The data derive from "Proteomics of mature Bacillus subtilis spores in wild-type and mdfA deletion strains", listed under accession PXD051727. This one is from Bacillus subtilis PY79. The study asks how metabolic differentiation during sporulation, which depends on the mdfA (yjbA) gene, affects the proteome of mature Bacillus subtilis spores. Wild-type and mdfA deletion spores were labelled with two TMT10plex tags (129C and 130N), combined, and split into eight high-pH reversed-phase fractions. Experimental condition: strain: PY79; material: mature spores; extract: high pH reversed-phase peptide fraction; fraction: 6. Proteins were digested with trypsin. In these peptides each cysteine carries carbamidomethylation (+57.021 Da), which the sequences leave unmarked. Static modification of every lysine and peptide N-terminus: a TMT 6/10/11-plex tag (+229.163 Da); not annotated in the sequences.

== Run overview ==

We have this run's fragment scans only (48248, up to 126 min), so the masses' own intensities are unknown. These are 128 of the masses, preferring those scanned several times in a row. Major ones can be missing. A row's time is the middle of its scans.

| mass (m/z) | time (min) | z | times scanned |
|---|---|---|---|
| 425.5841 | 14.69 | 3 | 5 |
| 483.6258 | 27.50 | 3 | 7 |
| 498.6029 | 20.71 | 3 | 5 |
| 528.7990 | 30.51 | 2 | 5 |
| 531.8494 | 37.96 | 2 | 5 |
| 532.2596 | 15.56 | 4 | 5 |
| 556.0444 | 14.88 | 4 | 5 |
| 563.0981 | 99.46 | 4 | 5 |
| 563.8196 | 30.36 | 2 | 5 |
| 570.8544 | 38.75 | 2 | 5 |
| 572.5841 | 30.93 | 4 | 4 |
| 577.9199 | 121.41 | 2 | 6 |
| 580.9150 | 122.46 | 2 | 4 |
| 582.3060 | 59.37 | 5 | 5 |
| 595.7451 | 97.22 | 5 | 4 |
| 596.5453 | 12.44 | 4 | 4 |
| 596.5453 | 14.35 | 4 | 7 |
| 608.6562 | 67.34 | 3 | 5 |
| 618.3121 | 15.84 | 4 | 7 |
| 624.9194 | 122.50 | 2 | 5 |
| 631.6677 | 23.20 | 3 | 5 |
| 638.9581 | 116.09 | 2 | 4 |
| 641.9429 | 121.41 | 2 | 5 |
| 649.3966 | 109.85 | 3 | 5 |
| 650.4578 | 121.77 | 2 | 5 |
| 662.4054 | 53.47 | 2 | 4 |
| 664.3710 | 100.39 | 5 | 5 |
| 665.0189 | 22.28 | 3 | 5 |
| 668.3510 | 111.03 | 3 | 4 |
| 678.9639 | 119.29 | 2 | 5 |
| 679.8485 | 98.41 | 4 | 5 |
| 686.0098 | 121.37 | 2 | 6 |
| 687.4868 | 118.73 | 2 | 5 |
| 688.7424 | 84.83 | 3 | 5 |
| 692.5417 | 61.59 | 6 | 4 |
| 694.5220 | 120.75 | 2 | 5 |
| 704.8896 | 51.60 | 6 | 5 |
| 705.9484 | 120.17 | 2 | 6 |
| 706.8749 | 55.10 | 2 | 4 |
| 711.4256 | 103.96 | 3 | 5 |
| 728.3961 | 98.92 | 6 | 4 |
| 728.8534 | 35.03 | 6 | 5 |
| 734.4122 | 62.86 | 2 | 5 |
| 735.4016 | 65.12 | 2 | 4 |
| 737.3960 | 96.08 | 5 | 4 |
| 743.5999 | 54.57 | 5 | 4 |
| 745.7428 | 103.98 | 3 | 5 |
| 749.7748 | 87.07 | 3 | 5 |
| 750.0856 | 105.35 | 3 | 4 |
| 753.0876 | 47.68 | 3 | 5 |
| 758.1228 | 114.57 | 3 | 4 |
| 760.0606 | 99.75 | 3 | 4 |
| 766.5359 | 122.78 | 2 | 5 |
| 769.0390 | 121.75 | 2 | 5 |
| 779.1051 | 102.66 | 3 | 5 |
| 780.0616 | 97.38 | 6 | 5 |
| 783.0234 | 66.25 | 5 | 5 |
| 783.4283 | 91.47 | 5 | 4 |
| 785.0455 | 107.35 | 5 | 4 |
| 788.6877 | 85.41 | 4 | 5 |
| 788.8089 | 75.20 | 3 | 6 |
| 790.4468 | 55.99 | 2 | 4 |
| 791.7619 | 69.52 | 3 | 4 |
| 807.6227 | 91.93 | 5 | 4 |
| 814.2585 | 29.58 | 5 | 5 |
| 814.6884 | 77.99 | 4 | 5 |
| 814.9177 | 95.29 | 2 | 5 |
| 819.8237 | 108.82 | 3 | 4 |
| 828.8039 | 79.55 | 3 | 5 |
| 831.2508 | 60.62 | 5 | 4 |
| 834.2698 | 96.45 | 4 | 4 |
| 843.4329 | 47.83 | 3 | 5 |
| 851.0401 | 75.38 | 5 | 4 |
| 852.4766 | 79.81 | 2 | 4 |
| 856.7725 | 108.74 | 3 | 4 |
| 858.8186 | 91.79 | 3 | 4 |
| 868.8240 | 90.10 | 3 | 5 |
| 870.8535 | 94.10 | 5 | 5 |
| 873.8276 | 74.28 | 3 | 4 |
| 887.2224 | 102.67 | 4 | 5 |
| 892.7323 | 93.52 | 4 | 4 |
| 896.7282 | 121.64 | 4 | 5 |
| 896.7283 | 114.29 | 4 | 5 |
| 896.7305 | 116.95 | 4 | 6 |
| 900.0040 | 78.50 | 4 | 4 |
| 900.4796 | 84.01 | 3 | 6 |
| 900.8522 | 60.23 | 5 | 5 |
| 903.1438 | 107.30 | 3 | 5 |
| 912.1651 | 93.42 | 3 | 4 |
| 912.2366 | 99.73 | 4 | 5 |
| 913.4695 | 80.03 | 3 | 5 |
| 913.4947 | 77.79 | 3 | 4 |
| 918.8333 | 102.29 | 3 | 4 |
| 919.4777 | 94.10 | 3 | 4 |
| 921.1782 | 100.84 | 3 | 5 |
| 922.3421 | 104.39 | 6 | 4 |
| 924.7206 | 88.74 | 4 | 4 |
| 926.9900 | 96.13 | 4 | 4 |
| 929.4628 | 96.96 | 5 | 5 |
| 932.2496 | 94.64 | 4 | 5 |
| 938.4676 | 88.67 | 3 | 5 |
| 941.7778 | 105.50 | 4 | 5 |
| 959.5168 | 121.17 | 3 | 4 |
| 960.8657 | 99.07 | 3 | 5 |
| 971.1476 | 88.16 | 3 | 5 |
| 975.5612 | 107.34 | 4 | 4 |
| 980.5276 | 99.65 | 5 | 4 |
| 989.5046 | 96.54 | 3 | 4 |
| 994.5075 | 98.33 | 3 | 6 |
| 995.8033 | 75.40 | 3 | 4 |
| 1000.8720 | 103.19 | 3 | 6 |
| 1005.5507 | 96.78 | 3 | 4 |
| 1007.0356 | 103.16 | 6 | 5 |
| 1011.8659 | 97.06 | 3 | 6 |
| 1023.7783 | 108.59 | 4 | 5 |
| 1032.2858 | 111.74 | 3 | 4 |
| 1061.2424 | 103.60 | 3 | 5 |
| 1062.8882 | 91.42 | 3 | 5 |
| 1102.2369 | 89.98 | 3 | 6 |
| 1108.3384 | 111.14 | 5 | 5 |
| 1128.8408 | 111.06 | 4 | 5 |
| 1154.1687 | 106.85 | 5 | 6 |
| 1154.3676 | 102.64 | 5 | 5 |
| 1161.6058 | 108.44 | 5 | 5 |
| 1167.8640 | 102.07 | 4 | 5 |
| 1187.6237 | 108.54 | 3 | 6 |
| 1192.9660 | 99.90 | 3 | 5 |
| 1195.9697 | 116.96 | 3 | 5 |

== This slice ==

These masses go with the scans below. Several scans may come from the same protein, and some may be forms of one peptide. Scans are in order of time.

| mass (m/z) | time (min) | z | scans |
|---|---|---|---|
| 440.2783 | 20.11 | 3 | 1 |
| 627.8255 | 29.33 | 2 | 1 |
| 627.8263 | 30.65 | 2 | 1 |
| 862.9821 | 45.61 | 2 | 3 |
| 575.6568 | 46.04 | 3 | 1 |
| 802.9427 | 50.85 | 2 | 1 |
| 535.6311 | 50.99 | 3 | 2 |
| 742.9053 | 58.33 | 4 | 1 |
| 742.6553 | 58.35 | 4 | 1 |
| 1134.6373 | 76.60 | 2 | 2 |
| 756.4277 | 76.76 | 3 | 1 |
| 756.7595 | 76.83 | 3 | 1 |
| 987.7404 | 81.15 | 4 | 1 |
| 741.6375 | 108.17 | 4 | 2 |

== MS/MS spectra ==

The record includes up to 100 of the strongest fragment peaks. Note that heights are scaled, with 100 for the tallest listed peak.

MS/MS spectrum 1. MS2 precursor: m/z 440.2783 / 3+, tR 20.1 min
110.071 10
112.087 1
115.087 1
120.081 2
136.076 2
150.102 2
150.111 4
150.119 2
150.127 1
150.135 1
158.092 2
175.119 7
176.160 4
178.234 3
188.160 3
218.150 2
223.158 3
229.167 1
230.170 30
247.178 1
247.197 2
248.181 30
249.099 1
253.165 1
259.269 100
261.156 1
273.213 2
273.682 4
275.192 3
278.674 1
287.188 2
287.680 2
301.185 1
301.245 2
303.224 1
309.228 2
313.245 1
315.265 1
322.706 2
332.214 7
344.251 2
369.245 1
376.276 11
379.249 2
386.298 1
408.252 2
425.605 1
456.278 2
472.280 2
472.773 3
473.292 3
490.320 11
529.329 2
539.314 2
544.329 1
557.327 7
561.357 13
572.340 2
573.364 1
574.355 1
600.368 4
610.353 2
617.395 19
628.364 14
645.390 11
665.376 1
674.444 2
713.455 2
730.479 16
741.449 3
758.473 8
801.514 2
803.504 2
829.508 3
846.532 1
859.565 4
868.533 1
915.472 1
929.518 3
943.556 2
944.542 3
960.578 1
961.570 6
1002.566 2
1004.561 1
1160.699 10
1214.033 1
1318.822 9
Peak assignments: Imm-R-NH3 = 112.09 | intact tag = 230.17 | b_3-H2O²⁺ = 278.67 | b_3²⁺ = 287.68 | y_1 = 376.28 | b_2-NH3 = 456.28 | b_7²⁺ = 472.28 | y_2-NH3 = 473.29 | y_2 = 490.32 | y_3-NH3 = 544.33 | b_3-NH3 = 557.33 | y_3 = 561.36 | b_3 = 574.36 | a_4 = 617.40 | b_4-NH3 = 628.36 | b_4 = 645.39 | y_4 = 674.44 | a_5 = 730.48 | b_5-NH3 = 741.45 | b_5 = 758.47 | a_6 = 801.51 | b_6 = 829.51 | y_6 = 846.53 | b_7 = 943.56 | precursor = 1318.82
Sequence: RSTALANK
Probability correct: 99%
Not ruled out: none
From: Fumarate hydratase class II (fumC, P07343)

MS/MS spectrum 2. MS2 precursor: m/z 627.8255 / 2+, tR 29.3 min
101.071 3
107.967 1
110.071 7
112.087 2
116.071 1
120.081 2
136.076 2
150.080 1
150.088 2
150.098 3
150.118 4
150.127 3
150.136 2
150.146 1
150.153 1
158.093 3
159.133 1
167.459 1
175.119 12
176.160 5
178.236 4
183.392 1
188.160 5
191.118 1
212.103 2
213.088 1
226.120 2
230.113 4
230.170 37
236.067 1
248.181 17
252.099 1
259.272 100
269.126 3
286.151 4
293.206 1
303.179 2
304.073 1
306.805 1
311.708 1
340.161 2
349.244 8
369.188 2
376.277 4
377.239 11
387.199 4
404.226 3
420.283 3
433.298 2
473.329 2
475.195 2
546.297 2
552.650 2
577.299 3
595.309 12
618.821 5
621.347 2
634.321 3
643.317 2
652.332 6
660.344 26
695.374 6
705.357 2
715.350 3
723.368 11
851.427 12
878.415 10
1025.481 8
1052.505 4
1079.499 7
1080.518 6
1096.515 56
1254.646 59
Peak assignments: Imm-Q = 101.07 | Imm-R-NH3 = 112.09 | Imm-F = 120.08 | y_1-NH3 = 158.09 | y_1 = 175.12 | intact tag = 230.17 | y_2-NH3 = 286.15 | y_2 = 303.18 | a_1 = 349.24 | b_1 = 377.24 | y_3-NH3 = 387.20 | y_3 = 404.23 | int. W[+31.9898]GAQ = 475.20 | b_2-H2O = 577.30 | b_2 = 595.31 | precursor-H2O²⁺ = 618.82 | b_3-H2O = 634.32 | y_6-NH3 = 643.32 | b_3 = 652.33 | y_6 = 660.34 | a_4 = 695.37 | b_4-H2O = 705.36 | b_4 = 723.37 | b_5 = 851.43 | y_7 = 878.42 | precursor = 1254.65
Sequence: FW[+31.9898]GAQTQR
Probability correct: 90%
Not ruled out: none
From: Fumarate hydratase class II (fumC, P07343)

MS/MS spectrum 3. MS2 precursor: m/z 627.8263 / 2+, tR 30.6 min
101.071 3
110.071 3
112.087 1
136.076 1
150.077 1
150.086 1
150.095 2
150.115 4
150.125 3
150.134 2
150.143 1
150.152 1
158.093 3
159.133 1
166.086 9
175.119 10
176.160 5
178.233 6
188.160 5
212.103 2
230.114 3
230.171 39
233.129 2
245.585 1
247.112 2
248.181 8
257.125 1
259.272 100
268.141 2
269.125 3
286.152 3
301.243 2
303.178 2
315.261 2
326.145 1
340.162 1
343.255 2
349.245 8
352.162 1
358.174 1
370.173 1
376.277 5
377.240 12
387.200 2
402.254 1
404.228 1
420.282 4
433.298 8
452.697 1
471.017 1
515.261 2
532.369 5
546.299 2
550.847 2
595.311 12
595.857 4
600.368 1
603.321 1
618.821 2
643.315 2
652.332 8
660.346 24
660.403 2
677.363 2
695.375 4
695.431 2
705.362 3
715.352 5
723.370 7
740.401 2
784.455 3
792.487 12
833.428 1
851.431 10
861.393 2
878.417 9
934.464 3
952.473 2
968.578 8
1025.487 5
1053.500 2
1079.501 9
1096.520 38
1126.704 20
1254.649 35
Same precursor as scan 2. Recurring here: scan 2's b_3, b_4, b_5, y_1, y_2, y_3, y_6 and y_7.
Peak assignments: Imm-Q = 101.07 | Imm-R-NH3 = 112.09 | y_1-NH3 = 158.09 | y_1 = 175.12 | intact tag = 230.17 | int. GAQ = 257.13 | y_2-NH3 = 286.15 | y_2 = 303.18 | int. QTQ-H2O = 340.16 | a_1 = 349.25 | int. QTQ = 358.17 | b_1 = 377.24 | y_3-NH3 = 387.20 | y_3 = 404.23 | y_4-NH3 = 515.26 | b_2 = 595.31 | y_5 = 603.32 | precursor-H2O²⁺ = 618.82 | y_6-NH3 = 643.32 | b_3 = 652.33 | y_6 = 660.35 | a_4 = 695.38 | b_4-H2O = 705.36 | b_4 = 723.37 | b_5-H2O = 833.43 | b_5 = 851.43 | y_7-NH3 = 861.39 | y_7 = 878.42 | b_6-H2O = 934.46 | b_6 = 952.47 | precursor = 1254.65
Sequence: FW[+31.9898]GAQTQR
Probability correct: 90%
Not ruled out: none
From: Fumarate hydratase class II (fumC, P07343)

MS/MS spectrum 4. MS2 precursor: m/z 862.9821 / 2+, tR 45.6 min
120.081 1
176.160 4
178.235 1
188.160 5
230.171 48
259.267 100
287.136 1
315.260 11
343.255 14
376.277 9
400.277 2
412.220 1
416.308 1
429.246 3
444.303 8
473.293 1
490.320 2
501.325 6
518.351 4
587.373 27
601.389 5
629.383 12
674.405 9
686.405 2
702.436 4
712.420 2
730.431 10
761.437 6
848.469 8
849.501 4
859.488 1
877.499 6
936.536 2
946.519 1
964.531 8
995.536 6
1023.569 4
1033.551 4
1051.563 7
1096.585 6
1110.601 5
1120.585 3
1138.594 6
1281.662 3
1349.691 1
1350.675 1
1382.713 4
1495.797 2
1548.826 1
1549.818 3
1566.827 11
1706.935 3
Peak assignments: Imm-F = 120.08 | intact tag = 230.17 | int. TGQ = 287.14 | a_1 = 315.26 | b_1 = 343.26 | y_1 = 376.28 | a_2 = 416.31 | b_2 = 444.30 | y_2-NH3 = 473.29 | y_2 = 490.32 | b_3 = 501.33 | y_3 = 587.37 | a_4 = 601.39 | b_4 = 629.38 | y_4 = 674.41 | a_5 = 702.44 | b_5-H2O = 712.42 | b_5 = 730.43 | y_5 = 761.44 | y_6 = 848.47 | a_6 = 849.50 | b_6-H2O = 859.49 | b_6 = 877.50 | a_7 = 936.54 | b_7-H2O = 946.52 | b_7 = 964.53 | y_7 = 995.54 | a_8 = 1023.57 | b_8-H2O = 1033.55 | b_8 = 1051.56 | y_8 = 1096.59 | a_9 = 1110.60 | b_9-H2O = 1120.59 | b_9 = 1138.59 | y_10 = 1281.66 | b_11 = 1349.69 | y_11 = 1382.71
Sequence: LTGQTFSSSPNK
Probability correct: 99%
Not ruled out: none
From: Fumarate hydratase class II (fumC, P07343)

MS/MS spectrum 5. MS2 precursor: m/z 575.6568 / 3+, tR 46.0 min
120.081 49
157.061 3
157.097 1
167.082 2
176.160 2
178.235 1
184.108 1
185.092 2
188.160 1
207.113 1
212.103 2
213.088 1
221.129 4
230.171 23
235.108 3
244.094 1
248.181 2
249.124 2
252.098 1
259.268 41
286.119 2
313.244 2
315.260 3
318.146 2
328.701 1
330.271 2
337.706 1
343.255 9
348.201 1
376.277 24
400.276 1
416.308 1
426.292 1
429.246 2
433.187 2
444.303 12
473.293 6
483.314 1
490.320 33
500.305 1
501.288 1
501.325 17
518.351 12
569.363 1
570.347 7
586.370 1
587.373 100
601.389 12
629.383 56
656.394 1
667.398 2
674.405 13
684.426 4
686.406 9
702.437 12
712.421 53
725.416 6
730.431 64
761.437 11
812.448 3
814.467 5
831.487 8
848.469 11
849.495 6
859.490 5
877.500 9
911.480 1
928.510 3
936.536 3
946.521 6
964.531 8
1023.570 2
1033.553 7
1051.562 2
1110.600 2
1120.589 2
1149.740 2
The same neutral mass as scan 4, at another charge and at about the same time. Recurring here: scan 4's b_7, b_8, y_1, y_2, y_3, y_4, y_5 and y_6.
Peak assignments: Imm-F = 120.08 | int. SP-CO = 157.10 | int. SP-H2O = 167.08 | int. PN-CO = 184.11 | int. SP = 185.09 | int. FS-CO = 207.11 | int. PN = 212.10 | int. TF-CO = 221.13 | intact tag = 230.17 | int. FS = 235.11 | int. TF = 249.12 | a_1 = 315.26 | y_4-H2O²⁺ = 328.70 | y_4²⁺ = 337.71 | b_1 = 343.26 | y_1 = 376.28 | a_2 = 416.31 | b_2-H2O = 426.29 | b_2 = 444.30 | y_2-NH3 = 473.29 | b_3-H2O = 483.31 | y_2 = 490.32 | b_3 = 501.33 | y_3-H2O = 569.36 | y_3-NH3 = 570.35 | y_3 = 587.37 | a_4 = 601.39 | b_4 = 629.38 | y_4-H2O = 656.39 | y_4 = 674.41 | a_5 = 702.44 | b_5-H2O = 712.42 | b_5 = 730.43 | y_5 = 761.44 | y_6 = 848.47 | b_6-H2O = 859.49 | b_6 = 877.50 | a_7 = 936.54 | b_7-H2O = 946.52 | b_7 = 964.53 | a_8 = 1023.57 | b_8-H2O = 1033.55 | b_8 = 1051.56 | b_9-H2O = 1120.59
Sequence: LTGQTFSSSPNK
Probability correct: 99%
Not ruled out: none
From: Fumarate hydratase class II (fumC, P07343)

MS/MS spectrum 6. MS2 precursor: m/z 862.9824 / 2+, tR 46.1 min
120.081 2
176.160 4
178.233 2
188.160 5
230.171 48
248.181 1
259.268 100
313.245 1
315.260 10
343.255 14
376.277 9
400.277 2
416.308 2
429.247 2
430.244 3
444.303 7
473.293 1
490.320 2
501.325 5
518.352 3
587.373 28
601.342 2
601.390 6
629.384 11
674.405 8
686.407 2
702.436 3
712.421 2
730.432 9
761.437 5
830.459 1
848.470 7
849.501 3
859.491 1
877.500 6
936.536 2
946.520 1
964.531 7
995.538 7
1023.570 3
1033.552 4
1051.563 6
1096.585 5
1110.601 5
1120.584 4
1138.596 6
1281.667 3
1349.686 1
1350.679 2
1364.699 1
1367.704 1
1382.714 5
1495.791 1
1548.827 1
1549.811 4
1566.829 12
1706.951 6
The same precursor as scan 4. Recurring here: that scan's y_3, y_4, y_5, y_6, y_7, y_8, y_10 and y_11.
Peak assignments: Imm-F = 120.08 | intact tag = 230.17 | a_1 = 315.26 | b_1 = 343.26 | y_1 = 376.28 | a_2 = 416.31 | b_2 = 444.30 | y_2-NH3 = 473.29 | y_2 = 490.32 | b_3 = 501.33 | y_3 = 587.37 | a_4 = 601.39 | b_4 = 629.38 | y_4 = 674.41 | a_5 = 702.44 | b_5-H2O = 712.42 | b_5 = 730.43 | y_5 = 761.44 | y_6-H2O = 830.46 | y_6 = 848.47 | a_6 = 849.50 | b_6-H2O = 859.49 | b_6 = 877.50 | a_7 = 936.54 | b_7-H2O = 946.52 | b_7 = 964.53 | y_7 = 995.54 | a_8 = 1023.57 | b_8-H2O = 1033.55 | b_8 = 1051.56 | y_8 = 1096.59 | a_9 = 1110.60 | b_9-H2O = 1120.58 | b_9 = 1138.60 | y_10 = 1281.67 | b_11 = 1349.69 | b_11 iso1 = 1350.68 | y_11-H2O = 1364.70 | y_11 = 1382.71
Sequence: LTGQTFSSSPNK
Probability correct: 99%
Not ruled out: none
From: Fumarate hydratase class II (fumC, P07343)

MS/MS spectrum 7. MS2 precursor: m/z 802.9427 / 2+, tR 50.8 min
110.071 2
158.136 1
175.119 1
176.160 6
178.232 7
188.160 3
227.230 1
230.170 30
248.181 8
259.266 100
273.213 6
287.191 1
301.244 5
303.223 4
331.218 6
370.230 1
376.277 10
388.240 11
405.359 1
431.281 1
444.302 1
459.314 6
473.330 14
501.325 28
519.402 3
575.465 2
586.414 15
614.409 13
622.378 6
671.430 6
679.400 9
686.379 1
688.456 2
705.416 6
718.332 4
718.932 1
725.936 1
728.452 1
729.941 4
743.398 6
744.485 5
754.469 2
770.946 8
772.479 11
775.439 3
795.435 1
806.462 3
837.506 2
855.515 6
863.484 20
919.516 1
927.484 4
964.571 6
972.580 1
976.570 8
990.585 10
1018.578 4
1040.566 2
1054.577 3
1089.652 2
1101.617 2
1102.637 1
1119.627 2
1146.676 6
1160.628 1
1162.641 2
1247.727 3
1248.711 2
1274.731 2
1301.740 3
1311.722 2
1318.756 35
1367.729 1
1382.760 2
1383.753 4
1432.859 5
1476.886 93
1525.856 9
Peak assignments: intact tag = 230.17 | a_1 = 303.22 | b_1 = 331.22 | b_2-H2O = 370.23 | y_1 = 376.28 | b_2 = 388.24 | y_2-CH4SO = 459.31 | a_3 = 473.33 | b_3 = 501.33 | a_4 = 586.41 | b_4 = 614.41 | y_3-CH4SO = 622.38 | b_5 = 671.43 | y_3 = 686.38 | a_6 = 744.49 | b_6-H2O = 754.47 | precursor-CH4SO²⁺ = 770.95 | b_6 = 772.48 | b_7-CH4SO = 855.52 | b_7 = 919.52 | y_6-CH4SO = 927.48 | b_8-CH4SO = 1018.58 | y_7-CH4SO = 1040.57
Sequence: TGLIGTM[+15.9949]YM[+15.9949]K
Probability correct: 99%
Not ruled out: none
From: UDP-N-acetylmuramoyl-L-alanyl-D-glutamate--2,6-diaminopimelate ligase (murE, Q03523)

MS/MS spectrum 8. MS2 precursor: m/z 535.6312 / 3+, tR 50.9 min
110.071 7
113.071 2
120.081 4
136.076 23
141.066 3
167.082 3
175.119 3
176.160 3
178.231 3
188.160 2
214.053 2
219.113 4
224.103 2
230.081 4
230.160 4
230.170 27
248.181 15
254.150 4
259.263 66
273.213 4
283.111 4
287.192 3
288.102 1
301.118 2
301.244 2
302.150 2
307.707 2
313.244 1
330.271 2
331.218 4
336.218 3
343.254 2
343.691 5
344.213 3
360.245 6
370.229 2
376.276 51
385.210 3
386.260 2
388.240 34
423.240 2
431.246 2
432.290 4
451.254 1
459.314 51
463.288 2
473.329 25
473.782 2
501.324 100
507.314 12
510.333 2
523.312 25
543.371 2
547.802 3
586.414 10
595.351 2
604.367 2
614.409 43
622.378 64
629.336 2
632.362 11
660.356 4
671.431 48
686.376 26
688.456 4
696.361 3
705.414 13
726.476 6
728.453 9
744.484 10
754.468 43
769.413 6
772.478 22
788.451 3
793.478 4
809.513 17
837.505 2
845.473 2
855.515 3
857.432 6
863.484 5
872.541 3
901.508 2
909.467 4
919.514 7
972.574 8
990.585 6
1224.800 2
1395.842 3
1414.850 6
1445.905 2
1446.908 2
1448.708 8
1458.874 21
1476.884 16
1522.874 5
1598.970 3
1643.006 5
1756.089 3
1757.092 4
The same neutral mass as scan 7, at another charge and at about the same time. Shared peaks include that scan's b_2, b_3, b_4, b_5, b_6, b_7, y_1 and y_3.
Peak assignments: Imm-Y = 136.08 | intact tag = 230.17 | b_1 = 331.22 | y_3²⁺ = 343.69 | a_2 = 360.25 | b_2-H2O = 370.23 | y_1 = 376.28 | b_2 = 388.24 | y_2-CH4SO = 459.31 | a_3 = 473.33 | b_3 = 501.32 | y_2 = 523.31 | a_4 = 586.41 | b_4 = 614.41 | y_3-CH4SO = 622.38 | b_5 = 671.43 | y_3 = 686.38 | a_6 = 744.48 | b_6-H2O = 754.47 | y_4-CH4SO = 769.41 | b_6 = 772.48 | b_7-CH4SO = 855.52 | b_7-H2O = 901.51 | b_7 = 919.51
Sequence: TGLIGTM[+15.9949]YM[+15.9949]K
Probability correct: 99%
Not ruled out: none
From: UDP-N-acetylmuramoyl-L-alanyl-D-glutamate--2,6-diaminopimelate ligase (murE, Q03523)

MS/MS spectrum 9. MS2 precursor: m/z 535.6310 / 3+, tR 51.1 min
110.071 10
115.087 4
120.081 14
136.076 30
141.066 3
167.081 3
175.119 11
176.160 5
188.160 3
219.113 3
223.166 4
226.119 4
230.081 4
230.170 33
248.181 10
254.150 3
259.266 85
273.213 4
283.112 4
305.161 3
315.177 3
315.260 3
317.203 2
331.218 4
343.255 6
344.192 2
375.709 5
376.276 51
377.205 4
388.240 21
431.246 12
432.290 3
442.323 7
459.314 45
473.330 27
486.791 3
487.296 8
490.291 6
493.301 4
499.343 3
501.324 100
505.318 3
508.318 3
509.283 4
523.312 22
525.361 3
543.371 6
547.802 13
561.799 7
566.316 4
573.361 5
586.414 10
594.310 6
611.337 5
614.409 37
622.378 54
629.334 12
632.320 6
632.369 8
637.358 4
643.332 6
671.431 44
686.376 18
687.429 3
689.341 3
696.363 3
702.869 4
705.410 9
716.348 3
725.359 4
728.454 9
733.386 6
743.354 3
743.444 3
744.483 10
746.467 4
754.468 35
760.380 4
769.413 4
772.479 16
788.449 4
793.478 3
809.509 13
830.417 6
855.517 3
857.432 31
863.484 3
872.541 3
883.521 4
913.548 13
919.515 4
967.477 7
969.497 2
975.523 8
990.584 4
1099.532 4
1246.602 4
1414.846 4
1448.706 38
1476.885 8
The same neutral mass as scan 7, at another charge and at about the same time. Recurring here: scan 7's b_2, b_3, b_4, b_5, b_6, b_7, y_1 and y_3.
Peak assignments: Imm-Y = 136.08 | intact tag = 230.17 | b_1 = 331.22 | y_1 = 376.28 | b_2 = 388.24 | y_2-CH4SO = 459.31 | a_3 = 473.33 | b_3 = 501.32 | y_2 = 523.31 | a_4 = 586.41 | b_4 = 614.41 | y_3-CH4SO = 622.38 | b_5 = 671.43 | y_3 = 686.38 | a_6 = 744.48 | b_6-H2O = 754.47 | y_4-CH4SO = 769.41 | b_6 = 772.48 | b_7-CH4SO = 855.52 | b_7 = 919.52
Sequence: TGLIGTM[+15.9949]YM[+15.9949]K
Probability correct: 99%
Not ruled out: none
From: UDP-N-acetylmuramoyl-L-alanyl-D-glutamate--2,6-diaminopimelate ligase (murE, Q03523)

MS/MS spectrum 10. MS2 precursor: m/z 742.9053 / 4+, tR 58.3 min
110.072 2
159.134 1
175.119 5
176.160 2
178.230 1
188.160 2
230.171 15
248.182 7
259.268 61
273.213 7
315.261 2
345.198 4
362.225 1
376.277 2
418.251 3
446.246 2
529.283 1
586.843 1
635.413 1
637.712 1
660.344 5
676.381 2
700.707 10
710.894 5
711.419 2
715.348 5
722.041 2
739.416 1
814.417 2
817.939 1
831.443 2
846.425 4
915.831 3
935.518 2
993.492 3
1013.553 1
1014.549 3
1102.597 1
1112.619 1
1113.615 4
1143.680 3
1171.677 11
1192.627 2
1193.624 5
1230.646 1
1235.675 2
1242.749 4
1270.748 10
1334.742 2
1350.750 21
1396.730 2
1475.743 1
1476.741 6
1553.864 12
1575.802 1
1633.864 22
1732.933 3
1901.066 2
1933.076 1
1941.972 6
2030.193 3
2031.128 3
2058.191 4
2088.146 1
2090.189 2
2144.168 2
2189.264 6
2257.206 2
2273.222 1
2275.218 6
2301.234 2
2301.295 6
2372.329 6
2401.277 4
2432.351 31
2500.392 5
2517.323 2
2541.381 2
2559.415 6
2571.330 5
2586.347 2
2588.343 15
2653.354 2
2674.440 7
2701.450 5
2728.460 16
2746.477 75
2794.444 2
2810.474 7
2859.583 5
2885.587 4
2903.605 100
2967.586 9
Peak assignments: y_1 = 175.12 | intact tag = 230.17 | b_1 = 345.20 | a_2 = 418.25 | b_2 = 446.25 | b_3-CH4SO = 529.28 | y_6 = 660.34 | b_5-CH4SO = 715.35 | b_6-CH4SO = 814.42 | y_7 = 846.43 | y_8 = 993.49 | b_7-CH4SO = 1171.68 | b_7 = 1235.68 | b_8-CH4SO = 1270.75 | b_8 = 1334.74 | y_9 = 1350.75 | b_11-CH4SO = 1553.86 | y_12 = 1633.86 | y_13 = 1732.93 | b_13-CH4SO = 2058.19 | y_14 = 2090.19 | y_15 = 2189.26 | y_16-NH3 = 2301.30 | b_16-CH4SO = 2372.33 | b_17-CH4SO = 2500.39 | y_19-CH4SO = 2559.42 | precursor = 2967.59
Sequence: DTM[+15.9949]GEVKVPADKFWGAQTQR picked at isotope +1
Probability correct: 90%
Not ruled out: none
From: Fumarate hydratase class II (fumC, P07343)

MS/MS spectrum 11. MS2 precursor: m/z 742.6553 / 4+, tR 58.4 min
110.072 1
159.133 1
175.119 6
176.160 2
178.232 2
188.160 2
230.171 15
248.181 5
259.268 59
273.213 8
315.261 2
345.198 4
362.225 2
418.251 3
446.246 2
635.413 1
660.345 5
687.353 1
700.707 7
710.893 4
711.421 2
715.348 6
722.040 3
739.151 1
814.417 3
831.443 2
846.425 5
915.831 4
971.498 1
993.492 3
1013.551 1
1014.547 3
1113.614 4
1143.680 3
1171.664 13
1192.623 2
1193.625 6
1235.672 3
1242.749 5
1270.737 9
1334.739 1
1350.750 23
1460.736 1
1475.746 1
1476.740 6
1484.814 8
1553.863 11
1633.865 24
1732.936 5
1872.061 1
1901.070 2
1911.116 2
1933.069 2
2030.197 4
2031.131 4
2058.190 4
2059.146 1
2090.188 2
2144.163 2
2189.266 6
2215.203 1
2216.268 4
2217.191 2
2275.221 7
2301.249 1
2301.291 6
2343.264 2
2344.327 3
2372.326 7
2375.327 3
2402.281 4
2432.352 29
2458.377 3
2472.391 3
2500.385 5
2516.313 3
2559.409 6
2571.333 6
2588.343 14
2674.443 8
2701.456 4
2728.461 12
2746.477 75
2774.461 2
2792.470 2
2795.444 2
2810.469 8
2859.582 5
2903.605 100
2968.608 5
Peak assignments: y_1 = 175.12 | intact tag = 230.17 | b_1 = 345.20 | a_2 = 418.25 | b_2 = 446.25 | y_6 = 660.35 | b_5-CH4SO = 715.35 | b_6-CH4SO = 814.42 | y_7 = 846.43 | y_8 = 993.49 | b_7 = 1235.67 | b_8-CH4SO = 1270.74 | b_8 = 1334.74 | y_9 = 1350.75 | b_10-H2O = 1484.81 | b_11-CH4SO = 1553.86 | y_12 = 1633.87 | y_13 = 1732.94 | b_12-CH4SO = 1911.12 | b_13-CH4SO = 2058.19 | y_14 = 2090.19 | y_15 = 2189.27 | y_16-NH3 = 2301.29 | b_16-CH4SO = 2372.33 | y_17 = 2375.33 | y_18-CH4SO = 2458.38 | b_17-CH4SO = 2500.39 | y_19-CH4SO = 2559.41
Sequence: DTM[+15.9949]GEVKVPADKFWGAQTQR
Probability correct: 99%
Not ruled out: none
From: Fumarate hydratase class II (fumC, P07343)

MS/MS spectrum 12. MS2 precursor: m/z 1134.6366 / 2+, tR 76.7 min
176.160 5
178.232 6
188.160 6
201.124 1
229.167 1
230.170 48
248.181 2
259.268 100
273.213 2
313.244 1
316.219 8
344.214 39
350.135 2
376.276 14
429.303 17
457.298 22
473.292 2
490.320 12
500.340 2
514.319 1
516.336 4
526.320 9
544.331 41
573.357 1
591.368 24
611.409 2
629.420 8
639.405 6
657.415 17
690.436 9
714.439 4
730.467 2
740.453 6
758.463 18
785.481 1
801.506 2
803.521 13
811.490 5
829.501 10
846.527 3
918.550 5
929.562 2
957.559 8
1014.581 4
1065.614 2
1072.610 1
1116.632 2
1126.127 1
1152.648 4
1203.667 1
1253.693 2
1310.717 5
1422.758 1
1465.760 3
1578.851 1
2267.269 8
Peak assignments: int. IS = 201.12 | intact tag = 230.17 | a_1 = 316.22 | b_1 = 344.21 | int. SFD = 350.14 | y_1 = 376.28 | a_2 = 429.30 | b_2 = 457.30 | y_2-NH3 = 473.29 | y_2 = 490.32 | a_3 = 516.34 | b_3-H2O = 526.32 | b_3 = 544.33 | y_3-H2O = 573.36 | y_3 = 591.37 | a_4 = 629.42 | b_4-H2O = 639.41 | b_4 = 657.42 | y_4 = 690.44 | a_5 = 730.47 | b_5-H2O = 740.45 | b_5 = 758.46 | a_6 = 801.51 | y_5 = 803.52 | b_6-H2O = 811.49 | b_6 = 829.50 | y_6 = 918.55 | a_7 = 929.56 | b_7 = 957.56 | b_8 = 1014.58 | y_7 = 1065.61 | y_8 = 1152.65 | y_9 = 1253.69 | y_10 = 1310.72 | precursor = 2267.27
Sequence: NISITAQGTSFDLVTNK picked at isotope +1
Probability correct: 99%
Not ruled out: none
From: UDP-N-acetylmuramoyl-L-alanyl-D-glutamate--2,6-diaminopimelate ligase (murE, Q03523)

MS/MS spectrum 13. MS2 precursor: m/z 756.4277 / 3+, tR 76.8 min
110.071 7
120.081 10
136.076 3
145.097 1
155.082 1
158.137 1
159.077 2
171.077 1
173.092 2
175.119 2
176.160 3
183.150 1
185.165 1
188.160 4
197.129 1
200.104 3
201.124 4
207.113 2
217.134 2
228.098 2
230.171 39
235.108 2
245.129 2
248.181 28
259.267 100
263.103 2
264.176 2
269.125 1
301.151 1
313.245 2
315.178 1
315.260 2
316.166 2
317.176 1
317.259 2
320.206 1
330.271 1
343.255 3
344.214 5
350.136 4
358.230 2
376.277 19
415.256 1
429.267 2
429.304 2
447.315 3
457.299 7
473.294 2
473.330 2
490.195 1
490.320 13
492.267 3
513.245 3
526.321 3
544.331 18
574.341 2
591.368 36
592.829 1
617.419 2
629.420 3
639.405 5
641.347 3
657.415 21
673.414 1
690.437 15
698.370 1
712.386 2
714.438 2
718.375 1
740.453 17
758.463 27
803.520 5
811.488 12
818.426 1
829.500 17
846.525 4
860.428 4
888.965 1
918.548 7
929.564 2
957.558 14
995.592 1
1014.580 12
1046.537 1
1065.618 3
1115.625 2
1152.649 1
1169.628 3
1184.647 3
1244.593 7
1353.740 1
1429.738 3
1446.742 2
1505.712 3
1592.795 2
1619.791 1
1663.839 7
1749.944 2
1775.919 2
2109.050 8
Peak assignments: Imm-F = 120.08 | int. TA-CO = 145.10 | int. TA-H2O = 155.08 | int. GT = 159.08 | int. TA = 173.09 | int. AQ = 200.10 | int. IS = 201.12 | int. SF-CO = 207.11 | intact tag = 230.17 | int. SF = 235.11 | int. FD = 263.10 | int. TAQ = 301.15 | b_1 = 344.21 | int. SFD = 350.14 | y_1 = 376.28 | int. ISIT = 415.26 | a_2 = 429.30 | b_2 = 457.30 | y_2-NH3 = 473.29 | y_2 = 490.32 | b_3-H2O = 526.32 | b_3 = 544.33 | y_3-NH3 = 574.34 | y_3 = 591.37 | a_4 = 629.42 | b_4-H2O = 639.41 | b_4 = 657.42 | y_4-NH3 = 673.41 | y_4 = 690.44 | b_5-H2O = 740.45 | b_5 = 758.46 | y_5 = 803.52 | b_6-H2O = 811.49 | b_6 = 829.50 | y_6 = 918.55 | a_7 = 929.56 | b_7 = 957.56 | b_8 = 1014.58 | y_7 = 1065.62 | b_9 = 1115.63 | y_8 = 1152.65 | b_10-H2O = 1184.65 | b_12-H2O = 1446.74
Sequence: NISITAQGTSFDLVTNK
Probability correct: 99%
Not ruled out: none
From: UDP-N-acetylmuramoyl-L-alanyl-D-glutamate--2,6-diaminopimelate ligase (murE, Q03523)

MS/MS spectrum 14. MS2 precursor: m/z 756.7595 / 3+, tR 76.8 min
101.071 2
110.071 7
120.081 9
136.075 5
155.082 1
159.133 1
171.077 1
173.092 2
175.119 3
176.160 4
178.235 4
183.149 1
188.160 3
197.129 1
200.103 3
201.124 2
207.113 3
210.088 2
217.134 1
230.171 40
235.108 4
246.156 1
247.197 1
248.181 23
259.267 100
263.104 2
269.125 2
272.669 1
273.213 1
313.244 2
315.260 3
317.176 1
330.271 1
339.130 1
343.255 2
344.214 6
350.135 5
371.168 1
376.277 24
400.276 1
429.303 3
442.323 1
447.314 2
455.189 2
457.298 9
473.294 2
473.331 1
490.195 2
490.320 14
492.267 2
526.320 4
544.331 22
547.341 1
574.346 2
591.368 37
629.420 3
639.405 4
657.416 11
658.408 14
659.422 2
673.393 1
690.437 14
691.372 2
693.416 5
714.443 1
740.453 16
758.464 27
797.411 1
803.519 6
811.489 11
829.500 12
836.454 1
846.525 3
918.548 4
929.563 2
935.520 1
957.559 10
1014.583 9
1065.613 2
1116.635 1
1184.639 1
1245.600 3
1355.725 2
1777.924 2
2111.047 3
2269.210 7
Peak assignments: Imm-Q = 101.07 | Imm-F = 120.08 | int. TA-H2O = 155.08 | int. TA = 173.09 | int. AQ = 200.10 | int. IS = 201.12 | int. SF-CO = 207.11 | intact tag = 230.17 | int. SF = 235.11 | int. FD = 263.10 | b_1 = 344.21 | int. SFD = 350.14 | y_1 = 376.28 | a_2 = 429.30 | b_2 = 457.30 | y_2-NH3 = 473.29 | y_2 = 490.32 | b_3-H2O = 526.32 | b_3 = 544.33 | y_3-NH3 = 574.35 | y_3 = 591.37 | a_4 = 629.42 | b_4-H2O = 639.41 | b_4 = 657.42 | y_4 = 690.44 | b_5-H2O = 740.45 | b_5 = 758.46 | y_5 = 803.52 | b_6-H2O = 811.49 | b_6 = 829.50 | y_6 = 918.55 | a_7 = 929.56 | b_7 = 957.56 | b_8 = 1014.58 | y_7 = 1065.61
Sequence: NISITAQGTSFDLVTNK picked at isotope +1
Probability correct: 99%
Not ruled out: none
From: UDP-N-acetylmuramoyl-L-alanyl-D-glutamate--2,6-diaminopimelate ligase (murE, Q03523)

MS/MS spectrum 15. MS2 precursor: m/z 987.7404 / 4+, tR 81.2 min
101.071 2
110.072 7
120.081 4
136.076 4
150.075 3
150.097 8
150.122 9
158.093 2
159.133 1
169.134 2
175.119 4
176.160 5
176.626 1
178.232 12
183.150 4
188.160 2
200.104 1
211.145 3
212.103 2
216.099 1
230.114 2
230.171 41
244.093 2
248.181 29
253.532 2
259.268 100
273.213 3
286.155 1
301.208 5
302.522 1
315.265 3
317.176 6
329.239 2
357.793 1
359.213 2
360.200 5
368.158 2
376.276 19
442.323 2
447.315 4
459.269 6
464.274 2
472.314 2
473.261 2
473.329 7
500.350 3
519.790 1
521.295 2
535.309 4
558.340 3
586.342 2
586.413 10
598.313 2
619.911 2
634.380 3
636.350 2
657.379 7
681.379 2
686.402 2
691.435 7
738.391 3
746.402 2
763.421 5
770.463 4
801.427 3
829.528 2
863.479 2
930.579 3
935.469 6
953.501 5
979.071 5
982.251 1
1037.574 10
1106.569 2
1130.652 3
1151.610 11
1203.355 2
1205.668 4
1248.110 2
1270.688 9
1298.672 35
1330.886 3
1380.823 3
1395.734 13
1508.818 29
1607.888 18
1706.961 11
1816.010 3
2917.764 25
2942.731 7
Peak assignments: Imm-Q = 101.07 | Imm-F = 120.08 | Imm-Y = 136.08 | y_1-NH3 = 158.09 | y_1 = 175.12 | intact tag = 230.17 | y_3 = 360.20 | y_4 = 459.27 | y_5 = 558.34 | b_9-NH3²⁺ = 746.40 | y_7 = 801.43 | b_5 = 1037.57 | b_6 = 1151.61 | a_7 = 1270.69 | b_7 = 1298.67 | b_8 = 1395.73 | b_9 = 1508.82 | b_10 = 1607.89 | b_11 = 1706.96
Sequence: GKYDDNFPLVVWQTGSGTQSNMNM[+15.9949]NEVVANR picked at isotope +2
Probability correct: 45%
Not ruled out: GKYDDNFPLVVWQTGSGTQSNM[+15.9949]NMNEVVANR picked at isotope +2, probability 40%
The peaks do not settle the modification site.
From: Fumarate hydratase class II (fumC, P07343)

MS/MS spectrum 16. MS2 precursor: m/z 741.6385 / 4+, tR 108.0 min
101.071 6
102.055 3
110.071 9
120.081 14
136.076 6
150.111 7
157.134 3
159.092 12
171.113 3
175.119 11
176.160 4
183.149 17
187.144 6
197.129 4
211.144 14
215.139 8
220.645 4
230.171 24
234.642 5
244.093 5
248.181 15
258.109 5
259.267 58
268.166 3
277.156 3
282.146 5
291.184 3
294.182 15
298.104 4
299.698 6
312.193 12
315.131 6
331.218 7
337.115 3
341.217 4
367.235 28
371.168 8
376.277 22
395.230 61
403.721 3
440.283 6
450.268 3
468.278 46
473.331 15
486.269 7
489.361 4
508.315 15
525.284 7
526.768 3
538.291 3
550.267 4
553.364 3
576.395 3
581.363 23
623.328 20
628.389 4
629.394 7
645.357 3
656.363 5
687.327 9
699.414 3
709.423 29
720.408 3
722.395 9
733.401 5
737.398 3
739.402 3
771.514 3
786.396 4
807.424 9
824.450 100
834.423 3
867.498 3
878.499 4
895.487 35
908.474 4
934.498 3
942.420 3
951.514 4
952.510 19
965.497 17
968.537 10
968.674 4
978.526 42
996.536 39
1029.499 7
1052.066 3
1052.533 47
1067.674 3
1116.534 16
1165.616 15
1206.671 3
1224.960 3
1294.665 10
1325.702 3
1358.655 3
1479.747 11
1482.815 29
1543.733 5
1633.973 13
Peak assignments: Imm-Q = 101.07 | Imm-E = 102.06 | Imm-H = 110.07 | Imm-W = 159.09 | y_1 = 175.12 | intact tag = 230.17 | b_2²⁺ = 234.64 | b_3²⁺ = 291.18 | int. TPL-H2O = 294.18 | int. TPL = 312.19 | int. QDA = 315.13 | b_1 = 331.22 | b_5-H2O²⁺ = 403.72 | a_2 = 440.28 | b_2-H2O = 450.27 | b_2 = 468.28 | y_4-CH4SO = 486.27 | b_8-H2O²⁺ = 538.29 | y_4 = 550.27 | a_3 = 553.36 | b_3 = 581.36 | y_5-CH4SO = 623.33 | b_10-H2O²⁺ = 645.36 | y_5 = 687.33 | b_4 = 709.42 | y_6-CH4SO = 722.40 | y_6 = 786.40 | b_5-NH3 = 807.42 | b_5 = 824.45 | a_6 = 867.50 | b_6 = 895.49 | y_7-CH4SO = 908.47 | y_8-CH4SO = 965.50 | a_7 = 968.54 | b_7-H2O = 978.53 | b_7 = 996.54 | y_8 = 1029.50 | y_9-CH4SO = 1052.53 | y_9 = 1116.53 | y_10-CH4SO = 1165.62 | b_9 = 1206.67 | y_11-CH4SO = 1294.67 | y_11 = 1358.66 | y_13-CH4SO = 1479.75 | y_13 = 1543.73
Sequence: THLQDATPLTLGQEISGWVHM[+15.9949]LDR
Probability correct: 99%
Not ruled out: none
From: Fumarate hydratase class II (fumC, P07343)

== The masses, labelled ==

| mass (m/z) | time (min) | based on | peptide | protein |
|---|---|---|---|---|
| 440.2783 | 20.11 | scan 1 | RSTALANK | fumC |
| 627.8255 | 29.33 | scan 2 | FW[+31.9898]GAQTQR | fumC |
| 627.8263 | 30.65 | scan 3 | FW[+31.9898]GAQTQR | fumC |
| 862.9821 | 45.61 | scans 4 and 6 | LTGQTFSSSPNK | fumC |
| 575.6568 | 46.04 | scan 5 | LTGQTFSSSPNK | fumC |
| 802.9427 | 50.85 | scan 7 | TGLIGTM[+15.9949]YM[+15.9949]K | murE |
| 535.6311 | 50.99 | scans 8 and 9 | TGLIGTM[+15.9949]YM[+15.9949]K | murE |
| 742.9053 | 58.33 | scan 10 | DTM[+15.9949]GEVKVPADKFWGAQTQR picked at isotope +1 | fumC |
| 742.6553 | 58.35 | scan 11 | DTM[+15.9949]GEVKVPADKFWGAQTQR | fumC |
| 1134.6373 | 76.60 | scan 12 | NISITAQGTSFDLVTNK picked at isotope +1 | murE |
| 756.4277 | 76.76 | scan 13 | NISITAQGTSFDLVTNK | murE |
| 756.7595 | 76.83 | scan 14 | NISITAQGTSFDLVTNK picked at isotope +1 | murE |
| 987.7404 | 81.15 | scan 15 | GKYDDNFPLVVWQTGSGTQSNMNM[+15.9949]NEVVANR picked at isotope +2 (site uncertain) | fumC |
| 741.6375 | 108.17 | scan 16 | THLQDATPLTLGQEISGWVHM[+15.9949]LDR | fumC |

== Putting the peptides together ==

- Scans 1, 2, 3, 4, 5, 6, 10, 11, 15 and 16: 6 peptides of Fumarate hydratase class II (fumC, P07343). These scans cover residues 8-27, 52-59, 82-112, 185-208 and 251-262 of its 462 residues.
- Scans 7, 8, 9, 12, 13 and 14: 2 peptides of UDP-N-acetylmuramoyl-L-alanyl-D-glutamate--2,6-diaminopimelate ligase (murE, Q03523). These scans cover residues 131-140 and 272-288 of its 494 residues.